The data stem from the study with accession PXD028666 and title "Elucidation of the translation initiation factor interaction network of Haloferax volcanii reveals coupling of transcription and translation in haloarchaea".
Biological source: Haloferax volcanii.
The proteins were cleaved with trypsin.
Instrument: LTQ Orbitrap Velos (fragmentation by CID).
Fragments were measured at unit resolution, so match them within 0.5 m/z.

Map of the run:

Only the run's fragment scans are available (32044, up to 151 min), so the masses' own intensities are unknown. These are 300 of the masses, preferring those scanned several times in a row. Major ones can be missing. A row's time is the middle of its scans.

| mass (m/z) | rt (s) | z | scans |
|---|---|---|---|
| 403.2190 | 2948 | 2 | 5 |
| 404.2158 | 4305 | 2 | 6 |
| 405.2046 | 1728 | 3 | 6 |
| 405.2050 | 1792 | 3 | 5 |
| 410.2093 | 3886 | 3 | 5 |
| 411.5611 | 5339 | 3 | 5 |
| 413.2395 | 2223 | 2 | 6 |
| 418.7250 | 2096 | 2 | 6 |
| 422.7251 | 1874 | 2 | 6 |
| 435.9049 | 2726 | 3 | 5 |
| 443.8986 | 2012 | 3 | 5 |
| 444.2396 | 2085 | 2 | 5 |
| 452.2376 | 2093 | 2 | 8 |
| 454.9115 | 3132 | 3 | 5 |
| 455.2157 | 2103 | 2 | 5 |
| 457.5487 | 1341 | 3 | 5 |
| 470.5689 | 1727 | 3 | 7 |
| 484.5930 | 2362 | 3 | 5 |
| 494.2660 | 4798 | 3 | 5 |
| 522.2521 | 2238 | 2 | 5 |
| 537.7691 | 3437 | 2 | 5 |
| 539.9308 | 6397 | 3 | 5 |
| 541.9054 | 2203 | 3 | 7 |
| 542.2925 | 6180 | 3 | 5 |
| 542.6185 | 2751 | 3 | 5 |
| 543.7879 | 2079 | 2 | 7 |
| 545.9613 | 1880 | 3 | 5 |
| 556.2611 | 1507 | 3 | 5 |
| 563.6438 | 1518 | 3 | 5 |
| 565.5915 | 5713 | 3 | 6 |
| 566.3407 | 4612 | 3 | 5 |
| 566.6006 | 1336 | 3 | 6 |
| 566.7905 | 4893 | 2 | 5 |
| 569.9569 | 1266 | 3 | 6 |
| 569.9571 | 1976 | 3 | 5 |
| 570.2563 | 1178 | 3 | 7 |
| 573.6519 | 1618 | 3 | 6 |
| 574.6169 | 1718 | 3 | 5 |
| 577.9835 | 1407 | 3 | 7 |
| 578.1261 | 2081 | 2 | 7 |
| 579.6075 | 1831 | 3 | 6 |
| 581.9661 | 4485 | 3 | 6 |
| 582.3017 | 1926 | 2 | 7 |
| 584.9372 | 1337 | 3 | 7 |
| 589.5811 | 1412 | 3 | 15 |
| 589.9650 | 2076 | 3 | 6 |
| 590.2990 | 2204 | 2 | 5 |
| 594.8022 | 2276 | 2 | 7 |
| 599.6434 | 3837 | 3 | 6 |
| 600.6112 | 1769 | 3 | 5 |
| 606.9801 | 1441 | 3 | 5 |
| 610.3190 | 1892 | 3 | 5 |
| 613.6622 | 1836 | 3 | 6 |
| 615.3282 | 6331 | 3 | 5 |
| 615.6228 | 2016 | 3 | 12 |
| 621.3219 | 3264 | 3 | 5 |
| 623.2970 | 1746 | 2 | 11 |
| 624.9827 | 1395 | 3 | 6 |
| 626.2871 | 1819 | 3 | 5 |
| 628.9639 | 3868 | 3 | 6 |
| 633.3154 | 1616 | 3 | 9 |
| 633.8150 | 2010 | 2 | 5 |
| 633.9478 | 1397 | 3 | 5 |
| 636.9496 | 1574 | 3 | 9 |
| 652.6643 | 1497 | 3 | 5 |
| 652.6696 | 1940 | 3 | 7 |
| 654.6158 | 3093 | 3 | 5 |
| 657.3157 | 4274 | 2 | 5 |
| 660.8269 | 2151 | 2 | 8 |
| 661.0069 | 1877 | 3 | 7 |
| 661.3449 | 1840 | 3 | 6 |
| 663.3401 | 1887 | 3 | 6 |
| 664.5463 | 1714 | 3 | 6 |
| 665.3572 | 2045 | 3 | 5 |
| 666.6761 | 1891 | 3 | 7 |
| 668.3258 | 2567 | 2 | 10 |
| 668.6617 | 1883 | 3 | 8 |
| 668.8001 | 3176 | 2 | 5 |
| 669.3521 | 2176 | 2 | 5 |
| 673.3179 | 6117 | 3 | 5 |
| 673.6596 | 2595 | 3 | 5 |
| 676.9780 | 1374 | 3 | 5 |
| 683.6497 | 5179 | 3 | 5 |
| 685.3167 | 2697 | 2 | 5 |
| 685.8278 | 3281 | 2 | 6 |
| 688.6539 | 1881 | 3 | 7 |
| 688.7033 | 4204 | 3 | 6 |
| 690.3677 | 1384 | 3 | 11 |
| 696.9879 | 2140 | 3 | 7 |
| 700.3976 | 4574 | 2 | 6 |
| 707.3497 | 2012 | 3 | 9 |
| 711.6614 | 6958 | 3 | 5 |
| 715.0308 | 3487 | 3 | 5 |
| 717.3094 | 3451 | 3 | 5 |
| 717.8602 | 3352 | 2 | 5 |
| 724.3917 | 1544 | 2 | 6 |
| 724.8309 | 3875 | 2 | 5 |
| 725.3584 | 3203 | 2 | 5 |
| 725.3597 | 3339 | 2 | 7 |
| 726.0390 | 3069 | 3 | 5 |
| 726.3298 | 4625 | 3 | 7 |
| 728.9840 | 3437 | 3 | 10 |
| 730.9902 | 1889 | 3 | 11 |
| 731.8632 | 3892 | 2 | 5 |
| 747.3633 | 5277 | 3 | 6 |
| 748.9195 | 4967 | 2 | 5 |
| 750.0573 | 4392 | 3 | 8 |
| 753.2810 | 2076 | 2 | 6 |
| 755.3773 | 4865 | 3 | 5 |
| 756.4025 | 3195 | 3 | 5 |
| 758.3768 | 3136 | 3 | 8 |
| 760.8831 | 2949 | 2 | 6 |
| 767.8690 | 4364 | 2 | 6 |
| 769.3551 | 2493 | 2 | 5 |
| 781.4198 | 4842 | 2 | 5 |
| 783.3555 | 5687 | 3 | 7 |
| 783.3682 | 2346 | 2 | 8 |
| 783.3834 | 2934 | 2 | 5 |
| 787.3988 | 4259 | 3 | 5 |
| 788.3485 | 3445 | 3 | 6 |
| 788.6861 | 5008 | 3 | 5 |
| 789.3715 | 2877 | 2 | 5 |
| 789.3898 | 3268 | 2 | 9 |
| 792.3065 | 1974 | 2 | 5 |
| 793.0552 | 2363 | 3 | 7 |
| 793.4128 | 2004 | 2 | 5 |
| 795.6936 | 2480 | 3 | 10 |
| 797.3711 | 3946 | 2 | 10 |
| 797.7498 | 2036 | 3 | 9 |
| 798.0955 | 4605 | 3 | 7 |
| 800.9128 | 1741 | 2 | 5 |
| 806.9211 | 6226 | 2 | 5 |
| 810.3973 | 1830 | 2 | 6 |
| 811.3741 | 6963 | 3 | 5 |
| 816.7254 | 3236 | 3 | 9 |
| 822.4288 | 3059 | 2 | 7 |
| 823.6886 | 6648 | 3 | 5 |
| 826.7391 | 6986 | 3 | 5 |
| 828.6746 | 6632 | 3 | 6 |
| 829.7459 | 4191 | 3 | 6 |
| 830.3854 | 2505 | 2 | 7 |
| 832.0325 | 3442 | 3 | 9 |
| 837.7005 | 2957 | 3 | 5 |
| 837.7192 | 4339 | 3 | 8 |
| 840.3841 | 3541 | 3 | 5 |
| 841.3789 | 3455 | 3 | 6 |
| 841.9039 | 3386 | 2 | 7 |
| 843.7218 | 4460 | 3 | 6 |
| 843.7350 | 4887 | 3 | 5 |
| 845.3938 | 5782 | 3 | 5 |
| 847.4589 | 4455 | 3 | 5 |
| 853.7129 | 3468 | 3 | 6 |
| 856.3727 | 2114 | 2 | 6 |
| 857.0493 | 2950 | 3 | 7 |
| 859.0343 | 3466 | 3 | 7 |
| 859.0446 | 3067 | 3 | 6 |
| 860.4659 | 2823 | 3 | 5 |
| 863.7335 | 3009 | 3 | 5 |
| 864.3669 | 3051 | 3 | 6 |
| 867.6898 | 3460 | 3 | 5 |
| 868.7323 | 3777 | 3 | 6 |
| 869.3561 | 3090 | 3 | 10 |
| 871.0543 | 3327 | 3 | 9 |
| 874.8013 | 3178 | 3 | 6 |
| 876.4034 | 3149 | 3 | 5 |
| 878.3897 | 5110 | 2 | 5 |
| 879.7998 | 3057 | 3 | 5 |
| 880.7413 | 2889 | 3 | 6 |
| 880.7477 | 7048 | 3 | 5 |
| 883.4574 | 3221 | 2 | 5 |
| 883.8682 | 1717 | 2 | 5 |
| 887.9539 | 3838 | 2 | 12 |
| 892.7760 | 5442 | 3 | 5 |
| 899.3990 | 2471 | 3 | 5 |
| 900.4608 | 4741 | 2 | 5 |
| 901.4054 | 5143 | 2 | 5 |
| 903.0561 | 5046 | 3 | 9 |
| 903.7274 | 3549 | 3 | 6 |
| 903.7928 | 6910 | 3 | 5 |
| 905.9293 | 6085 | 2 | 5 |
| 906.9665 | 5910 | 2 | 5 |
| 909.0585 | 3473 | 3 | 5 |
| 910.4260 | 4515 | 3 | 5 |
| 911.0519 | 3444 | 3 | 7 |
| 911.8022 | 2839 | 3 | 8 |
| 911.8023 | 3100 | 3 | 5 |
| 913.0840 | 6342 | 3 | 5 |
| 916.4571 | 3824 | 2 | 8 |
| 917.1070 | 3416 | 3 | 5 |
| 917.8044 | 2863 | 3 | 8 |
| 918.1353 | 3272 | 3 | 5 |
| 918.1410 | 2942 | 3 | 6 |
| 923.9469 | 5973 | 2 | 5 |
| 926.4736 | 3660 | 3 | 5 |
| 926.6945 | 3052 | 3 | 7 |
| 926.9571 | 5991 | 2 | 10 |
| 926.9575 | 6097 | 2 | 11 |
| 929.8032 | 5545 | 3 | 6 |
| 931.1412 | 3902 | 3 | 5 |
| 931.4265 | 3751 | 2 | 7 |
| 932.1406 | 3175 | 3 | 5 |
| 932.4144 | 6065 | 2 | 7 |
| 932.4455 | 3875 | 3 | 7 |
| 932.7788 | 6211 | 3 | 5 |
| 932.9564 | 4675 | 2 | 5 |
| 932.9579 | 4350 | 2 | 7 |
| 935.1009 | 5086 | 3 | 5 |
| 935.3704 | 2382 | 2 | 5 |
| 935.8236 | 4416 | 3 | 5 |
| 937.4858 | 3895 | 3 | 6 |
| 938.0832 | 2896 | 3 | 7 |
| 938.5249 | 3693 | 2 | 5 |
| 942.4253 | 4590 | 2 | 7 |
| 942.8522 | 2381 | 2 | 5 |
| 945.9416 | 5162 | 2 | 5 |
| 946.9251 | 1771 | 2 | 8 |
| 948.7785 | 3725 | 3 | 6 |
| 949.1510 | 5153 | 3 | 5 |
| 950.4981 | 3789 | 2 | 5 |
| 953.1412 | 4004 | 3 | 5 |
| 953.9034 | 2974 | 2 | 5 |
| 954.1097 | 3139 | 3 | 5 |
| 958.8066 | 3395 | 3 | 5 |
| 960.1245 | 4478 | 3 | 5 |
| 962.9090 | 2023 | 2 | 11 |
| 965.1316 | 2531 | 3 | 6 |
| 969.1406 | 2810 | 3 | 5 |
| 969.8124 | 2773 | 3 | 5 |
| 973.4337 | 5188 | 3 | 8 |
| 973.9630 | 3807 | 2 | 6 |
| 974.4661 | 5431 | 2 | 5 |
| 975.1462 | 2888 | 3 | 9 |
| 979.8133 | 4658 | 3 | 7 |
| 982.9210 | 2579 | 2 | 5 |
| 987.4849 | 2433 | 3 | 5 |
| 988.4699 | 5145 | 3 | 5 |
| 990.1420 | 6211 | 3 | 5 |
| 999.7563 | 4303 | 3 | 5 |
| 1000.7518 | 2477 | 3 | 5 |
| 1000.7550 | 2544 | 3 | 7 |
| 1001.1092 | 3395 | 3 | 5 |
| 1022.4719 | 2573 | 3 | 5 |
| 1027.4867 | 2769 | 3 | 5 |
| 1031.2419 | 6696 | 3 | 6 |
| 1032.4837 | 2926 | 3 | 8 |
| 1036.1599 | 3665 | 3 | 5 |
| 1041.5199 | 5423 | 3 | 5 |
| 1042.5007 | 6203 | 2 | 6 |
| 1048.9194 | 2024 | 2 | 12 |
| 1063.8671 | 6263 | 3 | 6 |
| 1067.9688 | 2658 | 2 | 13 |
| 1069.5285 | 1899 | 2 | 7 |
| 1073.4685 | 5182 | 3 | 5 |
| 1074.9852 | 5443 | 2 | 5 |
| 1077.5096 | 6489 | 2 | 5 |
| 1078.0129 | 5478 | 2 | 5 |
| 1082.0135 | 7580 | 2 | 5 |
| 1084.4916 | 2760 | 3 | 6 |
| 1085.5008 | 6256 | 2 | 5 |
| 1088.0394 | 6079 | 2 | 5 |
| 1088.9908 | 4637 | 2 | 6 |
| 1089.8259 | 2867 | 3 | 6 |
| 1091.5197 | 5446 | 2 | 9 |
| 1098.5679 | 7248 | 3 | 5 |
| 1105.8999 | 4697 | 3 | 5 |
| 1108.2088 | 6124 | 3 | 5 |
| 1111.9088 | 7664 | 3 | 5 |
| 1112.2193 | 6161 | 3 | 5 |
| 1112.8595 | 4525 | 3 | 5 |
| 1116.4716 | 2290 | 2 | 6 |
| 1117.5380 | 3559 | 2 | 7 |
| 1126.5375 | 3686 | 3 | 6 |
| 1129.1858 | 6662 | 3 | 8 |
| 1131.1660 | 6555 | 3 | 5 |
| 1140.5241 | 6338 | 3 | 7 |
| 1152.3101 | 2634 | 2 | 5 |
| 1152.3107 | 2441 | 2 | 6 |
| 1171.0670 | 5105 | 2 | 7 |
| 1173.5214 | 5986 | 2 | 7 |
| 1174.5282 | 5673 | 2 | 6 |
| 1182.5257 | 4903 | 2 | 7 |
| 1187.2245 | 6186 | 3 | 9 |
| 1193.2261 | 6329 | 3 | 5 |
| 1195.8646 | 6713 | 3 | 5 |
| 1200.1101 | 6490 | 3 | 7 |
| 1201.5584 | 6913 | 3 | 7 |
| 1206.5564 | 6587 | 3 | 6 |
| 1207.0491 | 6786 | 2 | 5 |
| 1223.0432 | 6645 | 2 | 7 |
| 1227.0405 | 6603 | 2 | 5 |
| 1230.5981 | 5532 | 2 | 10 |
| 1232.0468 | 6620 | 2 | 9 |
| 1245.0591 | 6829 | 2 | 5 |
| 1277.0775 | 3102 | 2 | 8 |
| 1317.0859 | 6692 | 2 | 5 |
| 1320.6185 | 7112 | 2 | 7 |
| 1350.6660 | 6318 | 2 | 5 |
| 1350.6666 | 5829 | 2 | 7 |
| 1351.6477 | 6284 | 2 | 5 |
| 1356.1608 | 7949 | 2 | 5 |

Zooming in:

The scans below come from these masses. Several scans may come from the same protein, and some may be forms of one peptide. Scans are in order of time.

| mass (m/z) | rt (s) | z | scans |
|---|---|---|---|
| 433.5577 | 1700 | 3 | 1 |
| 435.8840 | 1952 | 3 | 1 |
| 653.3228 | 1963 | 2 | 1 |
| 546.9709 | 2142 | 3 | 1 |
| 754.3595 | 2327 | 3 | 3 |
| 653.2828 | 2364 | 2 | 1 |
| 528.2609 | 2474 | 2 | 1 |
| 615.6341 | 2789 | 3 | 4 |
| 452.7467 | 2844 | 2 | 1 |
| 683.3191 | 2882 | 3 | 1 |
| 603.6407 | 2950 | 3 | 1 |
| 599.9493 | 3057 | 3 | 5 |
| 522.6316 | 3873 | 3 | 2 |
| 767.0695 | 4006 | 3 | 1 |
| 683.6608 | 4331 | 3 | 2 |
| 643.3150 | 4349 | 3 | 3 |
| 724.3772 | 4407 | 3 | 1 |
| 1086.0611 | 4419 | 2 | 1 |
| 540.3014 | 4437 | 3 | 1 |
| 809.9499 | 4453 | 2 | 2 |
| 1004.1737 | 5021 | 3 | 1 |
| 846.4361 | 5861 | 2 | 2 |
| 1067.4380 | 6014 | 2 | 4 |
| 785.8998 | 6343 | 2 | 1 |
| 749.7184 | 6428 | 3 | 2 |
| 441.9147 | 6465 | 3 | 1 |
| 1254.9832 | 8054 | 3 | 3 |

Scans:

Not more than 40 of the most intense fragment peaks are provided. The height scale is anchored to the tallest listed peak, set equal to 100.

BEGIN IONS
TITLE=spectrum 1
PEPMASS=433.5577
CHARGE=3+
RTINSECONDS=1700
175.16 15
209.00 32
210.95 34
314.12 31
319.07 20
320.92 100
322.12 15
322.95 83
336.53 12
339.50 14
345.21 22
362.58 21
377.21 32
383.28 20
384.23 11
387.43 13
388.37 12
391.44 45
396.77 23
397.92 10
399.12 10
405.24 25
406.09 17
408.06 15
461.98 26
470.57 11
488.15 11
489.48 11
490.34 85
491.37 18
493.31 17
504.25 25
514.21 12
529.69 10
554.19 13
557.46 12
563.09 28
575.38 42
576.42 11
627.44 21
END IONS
Fragment assignments: y1 +R 175.16 | y3 +SD 377.21 | y4 +L 490.34 | y5 +H 627.44 | y5(2+) 314.12 | b5 575.38 | b7(2+) +PH 405.24 | b8(2+) +L 461.98 | b10(2+) +SD 563.09 | y4+i 491.37
Top hit: FRSPSPHLSDR 99%

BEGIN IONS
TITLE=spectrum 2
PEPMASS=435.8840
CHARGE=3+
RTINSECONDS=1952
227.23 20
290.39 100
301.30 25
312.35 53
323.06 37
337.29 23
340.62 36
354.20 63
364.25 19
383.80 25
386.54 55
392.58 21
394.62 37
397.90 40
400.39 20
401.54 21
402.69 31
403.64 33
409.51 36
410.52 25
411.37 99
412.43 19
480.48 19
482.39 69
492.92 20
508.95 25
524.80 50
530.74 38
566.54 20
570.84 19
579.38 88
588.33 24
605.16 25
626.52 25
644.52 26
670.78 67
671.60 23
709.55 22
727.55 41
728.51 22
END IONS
Fragment assignments: y2 +HR 312.35 | y3 +V 411.37 | y4 +A 482.39 | y5 +P 579.38 | y5(2+) 290.39 | y6(2+) +T 340.62 | y9(2+) +HLE 530.74 | y9(3+) 354.20 | y10(3+) +D 392.58 | b5 626.52 | b6 +T 727.55 | b6(2+) 364.25 | b10(2+) 566.54 | y3+i 412.43 | b6+i 728.51
Top hit: MDHLETPAVHR 99%

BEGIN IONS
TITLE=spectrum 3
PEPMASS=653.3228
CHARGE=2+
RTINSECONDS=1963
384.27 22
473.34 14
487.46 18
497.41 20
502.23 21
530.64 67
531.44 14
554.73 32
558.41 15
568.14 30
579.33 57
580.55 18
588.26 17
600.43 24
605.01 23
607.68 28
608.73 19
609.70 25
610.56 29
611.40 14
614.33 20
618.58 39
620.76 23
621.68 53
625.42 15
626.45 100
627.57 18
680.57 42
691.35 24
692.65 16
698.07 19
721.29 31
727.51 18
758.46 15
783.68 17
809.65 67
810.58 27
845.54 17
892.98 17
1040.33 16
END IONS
Same neutral mass as scan 2, at another charge and at about the same time. The peaks in common include scan 2's b5, b6, y5 and y9(2+).
Fragment assignments: y5 579.33 | y6 +T 680.57 | y7 +E 809.65 | y9(2+) +HL 530.64 | b3 +MDH 384.27 | b4 +L 497.41 | b5 +E 626.45 | b6 +T 727.51 | b5+i 627.57 | y7+i 810.58
Top hit: MDHLETPAVHR 99%

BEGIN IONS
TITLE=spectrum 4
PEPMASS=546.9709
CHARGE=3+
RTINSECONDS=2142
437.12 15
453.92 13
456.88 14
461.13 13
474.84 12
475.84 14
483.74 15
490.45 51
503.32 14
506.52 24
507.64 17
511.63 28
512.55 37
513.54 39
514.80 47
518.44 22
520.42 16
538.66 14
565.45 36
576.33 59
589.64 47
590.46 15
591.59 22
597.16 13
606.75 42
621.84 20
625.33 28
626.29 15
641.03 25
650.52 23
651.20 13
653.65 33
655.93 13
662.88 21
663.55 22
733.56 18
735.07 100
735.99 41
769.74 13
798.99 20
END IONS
Fragment assignments: y5 565.45 | y7 +PA 733.56 | y10(2+) +GKS 503.32 | y12(2+) +AT 589.64 | y13(2+) +Q 653.65 | y14(2+) +Y 735.07 | y14(3+) 490.45 | b9(2+) 453.92 | y9(2+) or b14(3+) 474.84
Top hit: GLYQATGKSPAPHIAK 75%; else anything else 25%

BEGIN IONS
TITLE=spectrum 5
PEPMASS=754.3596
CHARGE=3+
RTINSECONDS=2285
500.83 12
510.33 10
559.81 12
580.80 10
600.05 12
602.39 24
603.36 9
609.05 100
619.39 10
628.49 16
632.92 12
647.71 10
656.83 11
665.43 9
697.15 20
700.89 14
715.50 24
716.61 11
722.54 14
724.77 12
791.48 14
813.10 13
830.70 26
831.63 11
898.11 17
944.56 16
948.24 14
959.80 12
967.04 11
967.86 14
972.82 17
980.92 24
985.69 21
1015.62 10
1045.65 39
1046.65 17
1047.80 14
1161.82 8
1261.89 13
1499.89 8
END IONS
Fragment assignments: y8 944.56 | y9 +T 1045.65 | y10(2+) +D 580.80 | y11 +T 1261.89 | y14(2+) +RLE 830.70 | y17(2+) +ASD 967.04 | b6 602.39 | b11(2+) 609.05 | y18-18(2+) 1015.62 | b11-18(2+) 600.05 | b6+i 603.36 | y9+i 1046.65
Top hit: GRDASDRLETDTAQSFAHQR 90%

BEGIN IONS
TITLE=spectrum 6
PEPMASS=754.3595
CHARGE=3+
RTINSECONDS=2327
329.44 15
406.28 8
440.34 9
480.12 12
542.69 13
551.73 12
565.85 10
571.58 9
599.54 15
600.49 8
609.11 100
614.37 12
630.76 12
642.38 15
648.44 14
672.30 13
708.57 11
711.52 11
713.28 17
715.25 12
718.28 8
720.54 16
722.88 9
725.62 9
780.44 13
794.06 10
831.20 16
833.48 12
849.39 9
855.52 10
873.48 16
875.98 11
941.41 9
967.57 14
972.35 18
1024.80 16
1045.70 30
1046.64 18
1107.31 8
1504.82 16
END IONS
Fragment assignments: y3 +HQR 440.34 | y7 873.48 | y9 +TA 1045.70 | y18(2+) 1024.80 | b3 +GRD 329.44 | b10(2+) 551.73 | b11(2+) +D 609.11 | b11(3+) 406.28 | b16(2+) 875.98 | y7-18 855.52 | b10-18(2+) 542.69 | y9+i 1046.64
Top hit: GRDASDRLETDTAQSFAHQR 90%

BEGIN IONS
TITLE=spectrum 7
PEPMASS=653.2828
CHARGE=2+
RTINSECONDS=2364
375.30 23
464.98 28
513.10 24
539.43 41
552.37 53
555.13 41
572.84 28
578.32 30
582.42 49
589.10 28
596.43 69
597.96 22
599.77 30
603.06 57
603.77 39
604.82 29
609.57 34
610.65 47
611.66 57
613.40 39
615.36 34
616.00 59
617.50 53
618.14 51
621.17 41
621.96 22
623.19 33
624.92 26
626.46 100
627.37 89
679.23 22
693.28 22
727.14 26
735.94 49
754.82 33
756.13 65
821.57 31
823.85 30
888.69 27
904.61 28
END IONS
Fragment assignments: y5 679.23 | y7 +AA 821.57 | y10(2+) +HMD 603.06
Top hit: THMDAAEM(ox)VER 90%

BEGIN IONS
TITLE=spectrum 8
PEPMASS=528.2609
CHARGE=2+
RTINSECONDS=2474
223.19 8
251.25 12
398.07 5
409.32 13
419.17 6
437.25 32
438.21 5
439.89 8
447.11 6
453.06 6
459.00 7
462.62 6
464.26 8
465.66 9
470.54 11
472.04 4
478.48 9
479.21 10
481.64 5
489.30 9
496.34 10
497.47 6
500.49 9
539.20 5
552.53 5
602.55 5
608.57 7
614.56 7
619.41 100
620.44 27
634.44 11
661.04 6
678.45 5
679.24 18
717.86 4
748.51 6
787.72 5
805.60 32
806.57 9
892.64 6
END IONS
Fragment assignments: y5 619.41 | y6 +E 748.51 | y7 +G 805.60 | y8 +S 892.64 | b2 +YS 251.25 | b4 +GE 437.25 | b4-18 419.17 | a2 223.19 | a4 409.32 | b4+i 438.21 | y5+i 620.44 | y7+i 806.57
Top hit: YSGEPYIAR 98%

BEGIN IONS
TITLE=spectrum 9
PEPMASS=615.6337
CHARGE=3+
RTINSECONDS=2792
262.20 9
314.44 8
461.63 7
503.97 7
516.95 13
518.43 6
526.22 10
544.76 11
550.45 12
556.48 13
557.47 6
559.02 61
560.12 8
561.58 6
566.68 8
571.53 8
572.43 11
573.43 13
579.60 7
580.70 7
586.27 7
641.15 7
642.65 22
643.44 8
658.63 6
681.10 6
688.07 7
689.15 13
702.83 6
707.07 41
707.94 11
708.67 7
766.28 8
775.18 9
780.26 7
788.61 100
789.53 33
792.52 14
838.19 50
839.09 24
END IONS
Fragment assignments: y2 +SR 262.20 | y9(2+) 556.48 | y11(2+) +GD 642.65 | y12(2+) +E 707.07 | y13(2+) +Y 788.61 | y13(3+) 526.22 | y14(2+) +V 838.19 | y14(3+) 559.02 | b14(2+) 792.52
Top hit: GIVYEGDVINHDRDSR 90%

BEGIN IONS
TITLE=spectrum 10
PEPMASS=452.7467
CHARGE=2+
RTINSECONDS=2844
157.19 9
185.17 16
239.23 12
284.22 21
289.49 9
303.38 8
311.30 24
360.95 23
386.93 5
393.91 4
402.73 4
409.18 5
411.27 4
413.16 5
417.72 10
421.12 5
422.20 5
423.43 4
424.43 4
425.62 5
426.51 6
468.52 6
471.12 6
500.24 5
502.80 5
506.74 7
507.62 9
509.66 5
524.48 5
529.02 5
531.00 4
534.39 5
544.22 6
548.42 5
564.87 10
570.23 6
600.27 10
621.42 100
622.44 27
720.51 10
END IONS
Fragment assignments: y4 524.48 | y5 +P 621.42 | y5(2+) 311.30 | y6 +V 720.51 | y6(2+) 360.95 | y7(2+) +L 417.72 | b2 +AL 185.17 | b3 +V 284.22 | a2 or y1-18 157.19 | y5+i 622.44
Top hit: ALVPEGYR 95%

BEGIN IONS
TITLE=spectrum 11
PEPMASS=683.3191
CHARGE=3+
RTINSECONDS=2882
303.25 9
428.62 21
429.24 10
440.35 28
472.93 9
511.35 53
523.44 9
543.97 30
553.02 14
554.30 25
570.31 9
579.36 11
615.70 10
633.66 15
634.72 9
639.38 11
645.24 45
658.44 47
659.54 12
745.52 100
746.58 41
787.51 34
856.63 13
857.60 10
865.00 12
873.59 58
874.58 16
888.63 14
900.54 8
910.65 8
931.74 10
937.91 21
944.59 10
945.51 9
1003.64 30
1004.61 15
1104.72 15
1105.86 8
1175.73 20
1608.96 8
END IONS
Fragment assignments: y2 +QR 303.25 | y3 +H 440.35 | y4 +A 511.35 | y6 +SF 745.52 | y7 +Q 873.59 | y8 +A 944.59 | y8(2+) 472.93 | y9(2+) +T 523.44 | y14(3+) 554.30 | y16(2+) +SD 931.74 | y17(3+) +A 645.24 | b7 787.51 | b9 +TD 1003.64 | b10 +T 1104.72 | b10(2+) 553.02 | b11 +A 1175.73 | b15 1608.96 | b17(2+) +HQ 937.91 | y7-17 856.63 | b10-18(2+) 543.97 | b11-18(2+) 579.36 | y5 or b6 658.44 | y6+i 746.58 | y7+i 874.58 | b9+i 1004.61 | b10+i 1105.86
Top hit: DASDRLETDTAQSFAHQR 99%

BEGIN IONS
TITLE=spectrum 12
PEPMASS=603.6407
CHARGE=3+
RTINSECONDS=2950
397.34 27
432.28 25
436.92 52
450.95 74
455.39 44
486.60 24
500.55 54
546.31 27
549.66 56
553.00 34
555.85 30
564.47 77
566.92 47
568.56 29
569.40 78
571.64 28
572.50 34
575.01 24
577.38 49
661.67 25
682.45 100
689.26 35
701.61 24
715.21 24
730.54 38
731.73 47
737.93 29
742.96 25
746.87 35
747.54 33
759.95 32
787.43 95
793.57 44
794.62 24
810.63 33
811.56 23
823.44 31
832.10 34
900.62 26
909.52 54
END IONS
Fragment assignments: y4 432.28 | y5 +H 569.40 | y6 +L 682.45 | y7 +Q 810.63 | y8 +V 909.52 | y8(2+) 455.39 | y12(2+) 730.54 | b6 787.43 | b7 +I 900.62 | b7(2+) 450.95 | b8(2+) +V 500.55 | b9(2+) +Q 564.47 | b12(2+) +LHD 746.87 | b14(2+) +GI 832.10 | y10-18(2+) 571.64 | b12-18(2+) 737.93
Top hit: YGEHYHIVQLHDGIK 99%

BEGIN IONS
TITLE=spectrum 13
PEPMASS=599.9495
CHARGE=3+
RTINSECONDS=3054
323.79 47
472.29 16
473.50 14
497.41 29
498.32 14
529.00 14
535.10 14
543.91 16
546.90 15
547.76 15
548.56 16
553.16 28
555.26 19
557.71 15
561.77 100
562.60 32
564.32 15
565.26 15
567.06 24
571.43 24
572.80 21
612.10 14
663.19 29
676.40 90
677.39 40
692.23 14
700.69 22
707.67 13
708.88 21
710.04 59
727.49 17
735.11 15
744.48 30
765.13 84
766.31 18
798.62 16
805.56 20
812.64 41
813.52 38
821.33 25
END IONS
Fragment assignments: y4(2+) 323.79 | y7(2+) +TMD 497.41 | y8(2+) +E 561.77 | y12(2+) 765.13 | b6 676.40 | b7 +E 805.56 | b13(2+) 812.64 | y5-17 744.48 | b6+i 677.39
Top hit: LRGAYDETMDRWER 99%

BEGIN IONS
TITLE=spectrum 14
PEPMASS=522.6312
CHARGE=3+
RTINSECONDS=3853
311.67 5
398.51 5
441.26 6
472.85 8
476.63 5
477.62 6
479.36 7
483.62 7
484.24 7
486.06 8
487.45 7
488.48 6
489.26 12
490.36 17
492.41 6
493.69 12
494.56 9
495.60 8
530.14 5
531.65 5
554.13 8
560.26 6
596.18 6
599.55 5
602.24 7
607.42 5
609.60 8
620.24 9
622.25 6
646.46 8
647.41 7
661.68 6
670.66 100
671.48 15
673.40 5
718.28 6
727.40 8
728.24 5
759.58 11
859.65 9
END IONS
Fragment assignments: y5 622.25 | y10(2+) 620.24 | y11(2+) +T 670.66 | y12(2+) +L 727.40 | b8(2+) 472.85 | y8-18(2+) 489.26
Top hit: LLTSRPFEAFKTR 35%; else anything else 65%

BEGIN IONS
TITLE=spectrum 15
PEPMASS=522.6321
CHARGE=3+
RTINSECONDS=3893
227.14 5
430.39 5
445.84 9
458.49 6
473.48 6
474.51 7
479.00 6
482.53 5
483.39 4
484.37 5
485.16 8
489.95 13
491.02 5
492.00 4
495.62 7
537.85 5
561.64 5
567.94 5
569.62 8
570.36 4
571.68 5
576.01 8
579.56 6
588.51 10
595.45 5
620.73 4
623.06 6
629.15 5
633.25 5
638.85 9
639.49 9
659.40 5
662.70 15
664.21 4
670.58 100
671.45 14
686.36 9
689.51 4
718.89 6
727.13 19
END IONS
Fragment assignments: none made
Top hit: not identified

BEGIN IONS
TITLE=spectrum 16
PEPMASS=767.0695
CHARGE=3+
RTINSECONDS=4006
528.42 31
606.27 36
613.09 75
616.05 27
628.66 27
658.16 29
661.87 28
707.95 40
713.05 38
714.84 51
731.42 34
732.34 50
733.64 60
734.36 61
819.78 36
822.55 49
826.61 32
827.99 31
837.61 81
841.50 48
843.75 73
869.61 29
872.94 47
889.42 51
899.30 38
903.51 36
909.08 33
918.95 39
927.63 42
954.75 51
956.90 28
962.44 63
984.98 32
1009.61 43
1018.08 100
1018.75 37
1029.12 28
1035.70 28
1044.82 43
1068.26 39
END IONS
Fragment assignments: y7 843.75 | y8 +L 956.90 | y11(2+) +VLS 628.66 | y16(2+) 869.61 | y18(2+) +DD 984.98 | b10 1044.82 | b18(2+) 962.44
Top hit: (ac)-STTDDAVRVGVLSLHNSKETK 40%; else anything else 60%

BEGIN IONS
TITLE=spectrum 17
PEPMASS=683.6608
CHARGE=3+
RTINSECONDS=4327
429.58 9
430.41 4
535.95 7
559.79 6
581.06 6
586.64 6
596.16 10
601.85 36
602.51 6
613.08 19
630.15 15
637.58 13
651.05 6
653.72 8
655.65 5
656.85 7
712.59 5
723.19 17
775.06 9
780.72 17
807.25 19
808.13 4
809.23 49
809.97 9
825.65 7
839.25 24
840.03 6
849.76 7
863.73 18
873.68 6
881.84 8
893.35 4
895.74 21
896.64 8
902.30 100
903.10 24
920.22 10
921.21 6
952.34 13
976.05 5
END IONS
Fragment assignments: y9(2+) 535.95 | y11(2+) +ST 630.15 | y13(2+) +GE 723.19 | y14(2+) +D 780.72 | y15(2+) +G 809.23 | y16(2+) +W 902.30 | y16(3+) 601.85 | b16(2+) 873.68
Top hit: VFWGDGESTPDERVAVER 99%

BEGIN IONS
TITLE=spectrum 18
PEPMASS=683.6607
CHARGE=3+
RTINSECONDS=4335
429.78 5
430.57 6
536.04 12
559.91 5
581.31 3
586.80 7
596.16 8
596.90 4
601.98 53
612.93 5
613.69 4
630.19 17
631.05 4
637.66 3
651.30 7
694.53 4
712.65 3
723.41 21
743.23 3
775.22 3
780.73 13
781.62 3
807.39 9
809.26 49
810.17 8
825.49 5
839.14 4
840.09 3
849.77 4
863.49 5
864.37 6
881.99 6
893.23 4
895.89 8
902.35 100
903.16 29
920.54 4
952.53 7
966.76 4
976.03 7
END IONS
The same precursor as scan 17 and at about the same time. The peaks in common include scan 17's y9(2+), y11(2+), y14(2+), y15(2+), y16(2+) and y16(3+).
Fragment assignments: y9(2+) 536.04 | y11(2+) +ST 630.19 | y12(2+) +E 694.53 | y14(2+) +DG 780.73 | y15(2+) +G 809.26 | y16(2+) +W 902.35 | y16(3+) 601.98 | b11(2+) 596.16
Top hit: VFWGDGESTPDERVAVER 90%

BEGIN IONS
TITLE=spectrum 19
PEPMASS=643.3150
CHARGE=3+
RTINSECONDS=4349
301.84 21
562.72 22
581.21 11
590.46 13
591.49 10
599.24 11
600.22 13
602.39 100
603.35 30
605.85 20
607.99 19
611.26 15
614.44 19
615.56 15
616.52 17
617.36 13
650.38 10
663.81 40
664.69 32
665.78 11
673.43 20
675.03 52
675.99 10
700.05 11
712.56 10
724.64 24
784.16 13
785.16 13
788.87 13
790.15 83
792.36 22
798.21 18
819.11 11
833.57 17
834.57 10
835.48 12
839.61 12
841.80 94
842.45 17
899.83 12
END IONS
Fragment assignments: y6 602.39 | y6(2+) 301.84 | y7 +A 673.43 | y13(2+) 675.03 | y14(2+) +V 724.64 | y15(2+) +F 798.21 | b10(2+) 562.72 | b12(2+) +MA 663.81 | b13(2+) +P 712.56 | y16(2+) or b16(2+) 841.80 | y6+i 603.35
Top hit: VFSFVGSRDEMAPASTAR 90%

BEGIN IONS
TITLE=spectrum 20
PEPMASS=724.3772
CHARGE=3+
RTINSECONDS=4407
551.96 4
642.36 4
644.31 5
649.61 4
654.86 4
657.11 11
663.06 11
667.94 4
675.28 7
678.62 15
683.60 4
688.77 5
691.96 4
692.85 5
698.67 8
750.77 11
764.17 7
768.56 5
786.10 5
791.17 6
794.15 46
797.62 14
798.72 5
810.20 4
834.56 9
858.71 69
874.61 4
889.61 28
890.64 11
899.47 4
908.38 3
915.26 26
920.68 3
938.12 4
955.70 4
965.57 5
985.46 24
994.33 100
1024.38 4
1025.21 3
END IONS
Fragment assignments: y12(2+) 678.62 | y14(2+) +GS 750.77 | y15(2+) +S 794.15 | y16(2+) +E 858.71 | y17(2+) +L 915.26 | y18(2+) +T 965.57 | y19(2+) +G 994.33 | y19(3+) 663.06 | y19-17(2+) or y19-18(2+) 985.46
Top hit: AIGTLESGSPDRITEETGIPK 99%

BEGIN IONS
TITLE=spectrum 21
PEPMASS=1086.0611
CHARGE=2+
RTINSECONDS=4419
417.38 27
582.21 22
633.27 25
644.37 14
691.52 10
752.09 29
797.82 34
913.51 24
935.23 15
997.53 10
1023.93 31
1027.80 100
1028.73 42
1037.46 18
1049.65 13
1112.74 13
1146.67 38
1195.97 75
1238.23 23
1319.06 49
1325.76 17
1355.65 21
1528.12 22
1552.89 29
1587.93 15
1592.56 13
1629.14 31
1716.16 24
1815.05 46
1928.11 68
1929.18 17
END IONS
Fragment assignments: y6 644.37 | y12 1355.65 | y16 1716.16 | b10 913.51 | b15 1528.12 | b18 +ETG 1815.05 | b19 +I 1928.11 | b19+i 1929.18
Top hit: AIGTLESGSPDRITEETGIPK 90%

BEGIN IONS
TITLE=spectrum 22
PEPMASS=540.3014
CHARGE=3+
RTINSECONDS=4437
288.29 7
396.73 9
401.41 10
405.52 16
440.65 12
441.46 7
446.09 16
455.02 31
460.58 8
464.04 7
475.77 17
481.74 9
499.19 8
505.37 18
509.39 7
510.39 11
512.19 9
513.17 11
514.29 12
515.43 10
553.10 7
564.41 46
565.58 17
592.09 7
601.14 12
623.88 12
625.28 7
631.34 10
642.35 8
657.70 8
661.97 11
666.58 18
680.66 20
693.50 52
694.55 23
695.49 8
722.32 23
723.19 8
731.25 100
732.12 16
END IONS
Fragment assignments: y2 +LR 288.29 | y3 +L 401.41 | y4 +Y 564.41 | y5 +E 693.50 | y8(2+) +GTV 475.77 | y10(2+) +GP 553.10 | y11(2+) +R 631.34 | y12(2+) +V 680.66 | y13(2+) +T 731.25 | b10(2+) 464.04 | b13(2+) +EYL 666.58 | b10-18(2+) 455.02 | y4+i 565.58 | y5+i 694.55
Top hit: SATVRGPGTVEYLLR 99%

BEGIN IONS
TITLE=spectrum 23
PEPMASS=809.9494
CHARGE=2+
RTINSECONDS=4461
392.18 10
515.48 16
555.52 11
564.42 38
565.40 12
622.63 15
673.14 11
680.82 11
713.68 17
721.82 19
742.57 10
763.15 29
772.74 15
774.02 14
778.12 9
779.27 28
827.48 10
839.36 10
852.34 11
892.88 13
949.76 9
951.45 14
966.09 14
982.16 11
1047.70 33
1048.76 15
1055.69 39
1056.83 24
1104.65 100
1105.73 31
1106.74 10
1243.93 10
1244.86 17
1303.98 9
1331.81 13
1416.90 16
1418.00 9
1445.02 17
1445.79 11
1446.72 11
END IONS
Fragment assignments: y4 564.42 | y9 1047.70 | y10 +G 1104.65 | b5 515.48 | b9 827.48 | b11 +VE 1055.69 | b13 +YL 1331.81 | b14 +L 1445.02 | b6-17 555.52 | a14 1416.90 | y4+i 565.40 | y9+i 1048.76 | b11+i 1056.83 | y10+i 1105.73
Top hit: SATVRGPGTVEYLLR 99%

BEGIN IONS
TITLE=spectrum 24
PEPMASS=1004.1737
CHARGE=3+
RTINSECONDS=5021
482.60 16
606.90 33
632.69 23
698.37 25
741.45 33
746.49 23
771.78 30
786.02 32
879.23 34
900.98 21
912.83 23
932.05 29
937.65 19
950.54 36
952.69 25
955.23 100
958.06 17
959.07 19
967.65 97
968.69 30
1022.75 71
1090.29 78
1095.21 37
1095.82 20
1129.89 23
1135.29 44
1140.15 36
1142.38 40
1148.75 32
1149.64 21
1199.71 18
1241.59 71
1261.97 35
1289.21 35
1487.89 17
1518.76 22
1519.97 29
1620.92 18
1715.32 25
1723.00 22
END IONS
Fragment assignments: y7 741.45 | y9 +PE 967.65 | y10 +Q 1095.82 | y14(2+) 746.49 | y15 +E 1620.92 | b9 937.65 | b14 1518.76 | b18(2+) 958.06 | b21(2+) +QPE 1135.29 | b23(2+) +PR 1261.97 | b26(3+) or y9-17 950.54 | y9+i 968.69
Top hit: VTVTAHQTVYAFAEPVEAQPEPREPTAA selected as M+1 90%

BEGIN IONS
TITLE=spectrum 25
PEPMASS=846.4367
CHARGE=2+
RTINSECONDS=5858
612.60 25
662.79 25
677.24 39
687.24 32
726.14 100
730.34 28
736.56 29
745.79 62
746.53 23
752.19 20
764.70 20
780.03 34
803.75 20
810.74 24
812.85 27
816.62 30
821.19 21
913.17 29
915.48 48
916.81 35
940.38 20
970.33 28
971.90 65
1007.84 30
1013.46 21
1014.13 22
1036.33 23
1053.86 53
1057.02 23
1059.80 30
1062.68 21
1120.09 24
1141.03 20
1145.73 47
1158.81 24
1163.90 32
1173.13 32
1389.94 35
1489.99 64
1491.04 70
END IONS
Fragment assignments: y8 915.48 | y10 +NE 1158.81 | b9 1053.86 | b13 1489.99 | b13(2+) 745.79 | b13+i 1491.04
Top hit: ILAVHNEYLSTFTPS 90%

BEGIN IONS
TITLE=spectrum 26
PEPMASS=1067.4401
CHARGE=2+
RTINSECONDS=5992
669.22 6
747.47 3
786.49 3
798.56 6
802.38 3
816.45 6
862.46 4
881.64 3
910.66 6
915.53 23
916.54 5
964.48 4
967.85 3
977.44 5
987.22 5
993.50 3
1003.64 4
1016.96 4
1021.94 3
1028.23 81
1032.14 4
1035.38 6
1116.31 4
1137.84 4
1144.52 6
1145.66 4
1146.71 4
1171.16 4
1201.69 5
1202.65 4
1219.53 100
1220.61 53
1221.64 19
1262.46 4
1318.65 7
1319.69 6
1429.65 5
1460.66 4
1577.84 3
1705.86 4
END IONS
Fragment assignments: y7 747.47 | y8 +D 862.46 | y9 +M 993.50 | y11 +PE 1219.53 | y12 +V 1318.65 | y15 +EEE 1705.86 | b6 816.45 | b7 +V 915.53 | y11-18 1201.69 | y13-18 1429.65 | b6-18 798.56 | b7+i 916.54 | y11+i 1220.61 | y12+i 1319.69
Top hit: EWLEEEVPEMDHDGQFSG 90%

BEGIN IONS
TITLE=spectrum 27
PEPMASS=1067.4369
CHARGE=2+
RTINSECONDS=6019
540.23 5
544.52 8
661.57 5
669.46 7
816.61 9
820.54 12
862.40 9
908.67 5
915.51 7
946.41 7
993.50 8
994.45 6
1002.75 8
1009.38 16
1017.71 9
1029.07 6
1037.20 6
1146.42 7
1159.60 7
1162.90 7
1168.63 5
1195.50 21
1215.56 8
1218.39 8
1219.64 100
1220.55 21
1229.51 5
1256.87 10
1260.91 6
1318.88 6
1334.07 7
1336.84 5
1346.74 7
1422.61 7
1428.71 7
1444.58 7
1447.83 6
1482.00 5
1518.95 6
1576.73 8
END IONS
Same precursor as scan 26 and at about the same time. The peaks in common include that scan's b6, b7, y8, y9 and y11.
Fragment assignments: y8 862.40 | y9 +M 993.50 | y11 +PE 1219.64 | y14 +EEV 1576.73 | b6 816.61 | b7 +V 915.51 | b13(2+) 820.54 | b4-18 540.23 | b5-18 669.46 | y9+i 994.45 | y11+i 1220.55
Top hit: EWLEEEVPEMDHDGQFSG 90%

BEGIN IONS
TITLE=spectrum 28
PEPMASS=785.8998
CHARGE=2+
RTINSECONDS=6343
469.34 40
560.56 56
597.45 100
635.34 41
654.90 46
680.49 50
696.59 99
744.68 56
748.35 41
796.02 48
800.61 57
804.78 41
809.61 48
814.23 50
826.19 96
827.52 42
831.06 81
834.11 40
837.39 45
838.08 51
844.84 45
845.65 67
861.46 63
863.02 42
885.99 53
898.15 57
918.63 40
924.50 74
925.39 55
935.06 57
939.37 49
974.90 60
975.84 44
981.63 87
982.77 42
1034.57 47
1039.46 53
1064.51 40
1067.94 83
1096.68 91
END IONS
Fragment assignments: y3 +MYR 469.34 | y5 +GA 597.45 | y6 +V 696.59 | y7 +I 809.61 | y8 +D 924.50 | y9 +G 981.63 | y10 +D 1096.68 | y8+i 925.39 | y9+i 982.77
Top hit: VYIVDGDIVGAMYR 99%

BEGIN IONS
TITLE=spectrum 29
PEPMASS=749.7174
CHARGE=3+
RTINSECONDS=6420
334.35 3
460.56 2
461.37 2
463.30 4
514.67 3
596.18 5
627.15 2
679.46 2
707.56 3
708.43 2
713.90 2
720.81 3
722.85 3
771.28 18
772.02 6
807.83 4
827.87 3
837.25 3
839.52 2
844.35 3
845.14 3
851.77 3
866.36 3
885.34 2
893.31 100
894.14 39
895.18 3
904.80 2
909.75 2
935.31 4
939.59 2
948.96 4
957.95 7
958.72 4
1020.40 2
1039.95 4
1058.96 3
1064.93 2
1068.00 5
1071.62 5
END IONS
Fragment assignments: y4 460.56 | y14(2+) 771.28 | y16(2+) +PF 893.31 | b3 +LGY 334.35 | b4 +E 463.30 | b6 +PF 707.56 | b15(2+) 837.25
Top hit: LGYEPFPGTLNVRLDDDAVR 90%

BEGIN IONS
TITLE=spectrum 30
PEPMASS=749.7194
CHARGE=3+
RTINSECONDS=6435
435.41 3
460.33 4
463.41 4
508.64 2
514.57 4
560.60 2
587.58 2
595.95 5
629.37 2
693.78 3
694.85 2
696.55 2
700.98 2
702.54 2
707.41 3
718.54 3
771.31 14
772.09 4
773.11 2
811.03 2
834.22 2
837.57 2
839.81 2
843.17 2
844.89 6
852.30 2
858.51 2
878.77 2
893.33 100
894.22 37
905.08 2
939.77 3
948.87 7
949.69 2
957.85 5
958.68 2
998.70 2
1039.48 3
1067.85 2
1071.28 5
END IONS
The same precursor as scan 29 and at about the same time. Recurring here: scan 29's b4, b6, y4, y14(2+) and y16(2+).
Fragment assignments: y4 460.33 | y14(2+) 771.31 | y16(2+) +PF 893.33 | b4 463.41 | b6 +PF 707.41
Top hit: LGYEPFPGTLNVRLDDDAVR 90%

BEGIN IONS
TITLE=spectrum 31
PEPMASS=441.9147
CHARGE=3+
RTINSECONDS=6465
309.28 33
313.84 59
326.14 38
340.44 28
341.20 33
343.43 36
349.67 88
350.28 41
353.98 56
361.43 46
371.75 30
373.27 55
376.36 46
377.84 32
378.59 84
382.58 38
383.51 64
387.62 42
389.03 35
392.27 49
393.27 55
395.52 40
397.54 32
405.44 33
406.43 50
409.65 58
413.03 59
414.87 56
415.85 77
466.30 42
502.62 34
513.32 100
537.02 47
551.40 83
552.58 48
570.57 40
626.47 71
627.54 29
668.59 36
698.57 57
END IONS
Fragment assignments: y5 551.40 | y6 +F 698.57 | y7(2+) +I 406.43 | b5 513.32 | b6 +I 626.47 | b6(2+) 313.84 | b7(2+) +F 387.62 | b8(2+) +G 415.85 | b6+i 627.54
Top hit: AKPTDIFGFLSK 90%

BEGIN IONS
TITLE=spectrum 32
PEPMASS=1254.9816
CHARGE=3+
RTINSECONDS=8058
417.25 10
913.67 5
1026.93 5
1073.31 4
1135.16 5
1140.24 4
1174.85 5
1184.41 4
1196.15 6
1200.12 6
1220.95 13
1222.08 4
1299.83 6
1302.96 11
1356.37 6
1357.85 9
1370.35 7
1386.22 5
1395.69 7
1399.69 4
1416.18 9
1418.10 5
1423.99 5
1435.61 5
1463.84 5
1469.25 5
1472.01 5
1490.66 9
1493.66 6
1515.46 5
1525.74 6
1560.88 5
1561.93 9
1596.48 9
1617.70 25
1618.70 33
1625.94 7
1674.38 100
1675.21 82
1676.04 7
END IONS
Fragment assignments: y4 417.25 | y9 913.67 | y26(2+) 1463.84 | b28(2+) 1560.88 | y28-18(2+) 1561.93 | a13 1395.69 | b29(2+) or b15-17 1617.70
Top hit: TSSTFVITTIKDEPNPLNDYELEELKAALLPDVS 90%

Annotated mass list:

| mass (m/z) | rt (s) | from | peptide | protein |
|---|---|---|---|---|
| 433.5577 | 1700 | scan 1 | FRSPSPHLSDR | Alpha/beta hydrolase family protein (A0A8T5C0D8) |
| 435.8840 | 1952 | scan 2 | MDHLETPAVHR | Alpha/beta hydrolase family protein (A0A8T5C0D8) |
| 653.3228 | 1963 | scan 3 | MDHLETPAVHR | Alpha/beta hydrolase family protein (A0A8T5C0D8) |
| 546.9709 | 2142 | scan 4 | GLYQATGKSPAPHIAK (uncertain) | 30S ribosomal protein S6--L-glutamate ligase (A0A6C0UXF4), if the peptide is right |
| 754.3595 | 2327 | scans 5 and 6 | GRDASDRLETDTAQSFAHQR | HD domain-containing protein (A0A558G785) |
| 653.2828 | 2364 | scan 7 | THMDAAEM(ox)VER | HD domain-containing protein (A0A558G785) |
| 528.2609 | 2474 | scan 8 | YSGEPYIAR | Alpha/beta hydrolase family protein (A0A8T5C0D8) |
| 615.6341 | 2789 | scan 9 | GIVYEGDVINHDRDSR | pyk |
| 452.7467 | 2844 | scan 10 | ALVPEGYR | Alpha/beta hydrolase family protein (A0A8T5C0D8) |
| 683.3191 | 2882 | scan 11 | DASDRLETDTAQSFAHQR | HD domain-containing protein (A0A558G785) |
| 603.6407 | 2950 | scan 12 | YGEHYHIVQLHDGIK | AbrB/MazE/SpoVT family DNA-binding domain-containing protein (A0A8T5C7S7) |
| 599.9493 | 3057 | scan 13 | LRGAYDETMDRWER | Alpha/beta hydrolase family protein (A0A8T5C0D8) |
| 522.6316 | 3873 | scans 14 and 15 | LLTSRPFEAFKTR (only a guess) | Alpha/beta hydrolase family protein (A0A8T5C0D8), if the peptide is right |
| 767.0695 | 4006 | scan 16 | (ac)-STTDDAVRVGVLSLHNSKETK (only a guess) | 30S ribosomal protein S6--L-glutamate ligase (A0A6C0UXF4), if the peptide is right |
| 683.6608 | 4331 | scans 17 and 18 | VFWGDGESTPDERVAVER | Alpha/beta hydrolase family protein (A0A8T5C0D8) |
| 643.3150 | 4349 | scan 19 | VFSFVGSRDEMAPASTAR | Alpha/beta hydrolase family protein (A0A8T5C0D8) |
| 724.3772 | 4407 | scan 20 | AIGTLESGSPDRITEETGIPK | Lrp/AsnC family transcriptional regulator (A0A558GB71) |
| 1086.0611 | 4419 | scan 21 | AIGTLESGSPDRITEETGIPK | Lrp/AsnC family transcriptional regulator (A0A558GB71) |
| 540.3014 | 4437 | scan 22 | SATVRGPGTVEYLLR | Alpha/beta hydrolase family protein (A0A8T5C0D8) |
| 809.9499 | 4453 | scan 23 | SATVRGPGTVEYLLR | Alpha/beta hydrolase family protein (A0A8T5C0D8) |
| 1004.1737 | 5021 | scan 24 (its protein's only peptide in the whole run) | VTVTAHQTVYAFAEPVEAQPEPREPTAA selected as M+1 | tRNA-t(6)A37 methylthiotransferase (A0A8T5CA98) (rests on one peptide) |
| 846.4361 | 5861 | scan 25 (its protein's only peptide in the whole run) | ILAVHNEYLSTFTPS | HNH endonuclease (A0A8T5CSW8) (rests on one peptide) |
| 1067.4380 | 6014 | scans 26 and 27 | EWLEEEVPEMDHDGQFSG | HD domain-containing protein (A0A558G785) |
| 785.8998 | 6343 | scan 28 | VYIVDGDIVGAMYR | 30S ribosomal protein S6--L-glutamate ligase (A0A6C0UXF4) |
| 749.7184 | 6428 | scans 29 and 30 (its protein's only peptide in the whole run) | LGYEPFPGTLNVRLDDDAVR | ribK (rests on one peptide) |
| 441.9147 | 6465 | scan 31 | AKPTDIFGFLSK | Alpha/beta hydrolase family protein (A0A8T5C0D8) |
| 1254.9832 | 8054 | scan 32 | TSSTFVITTIKDEPNPLNDYELEELKAALLPDVS | Lrp/AsnC family transcriptional regulator (A0A558GB71) |

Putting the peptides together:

- Scans 1, 2, 3, 8, 10, 13, 17, 18, 19, 22, 23 and 31: 9 peptides of Alpha/beta hydrolase family protein (JK351_09940, A0A8T5C0D8). These scans cover residues 1-11, 84-115, 125-136, 185-210, 259-266, 284-292 and 412-429 of its 485 residues. Scan 14 may belong here too.
- Scans 5, 6, 7, 11, 26 and 27: 4 peptides of HD domain-containing protein (FQA18_16335, A0A558G785). These scans cover residues 170-180, 185-204 and 213-230 of its 230 residues.
- Scans 20, 21 and 32: 2 peptides of Lrp/AsnC family transcriptional regulator (FQA18_08885, A0A558GB71). These scans cover residues 11-31 and 131-164 of its 164 residues.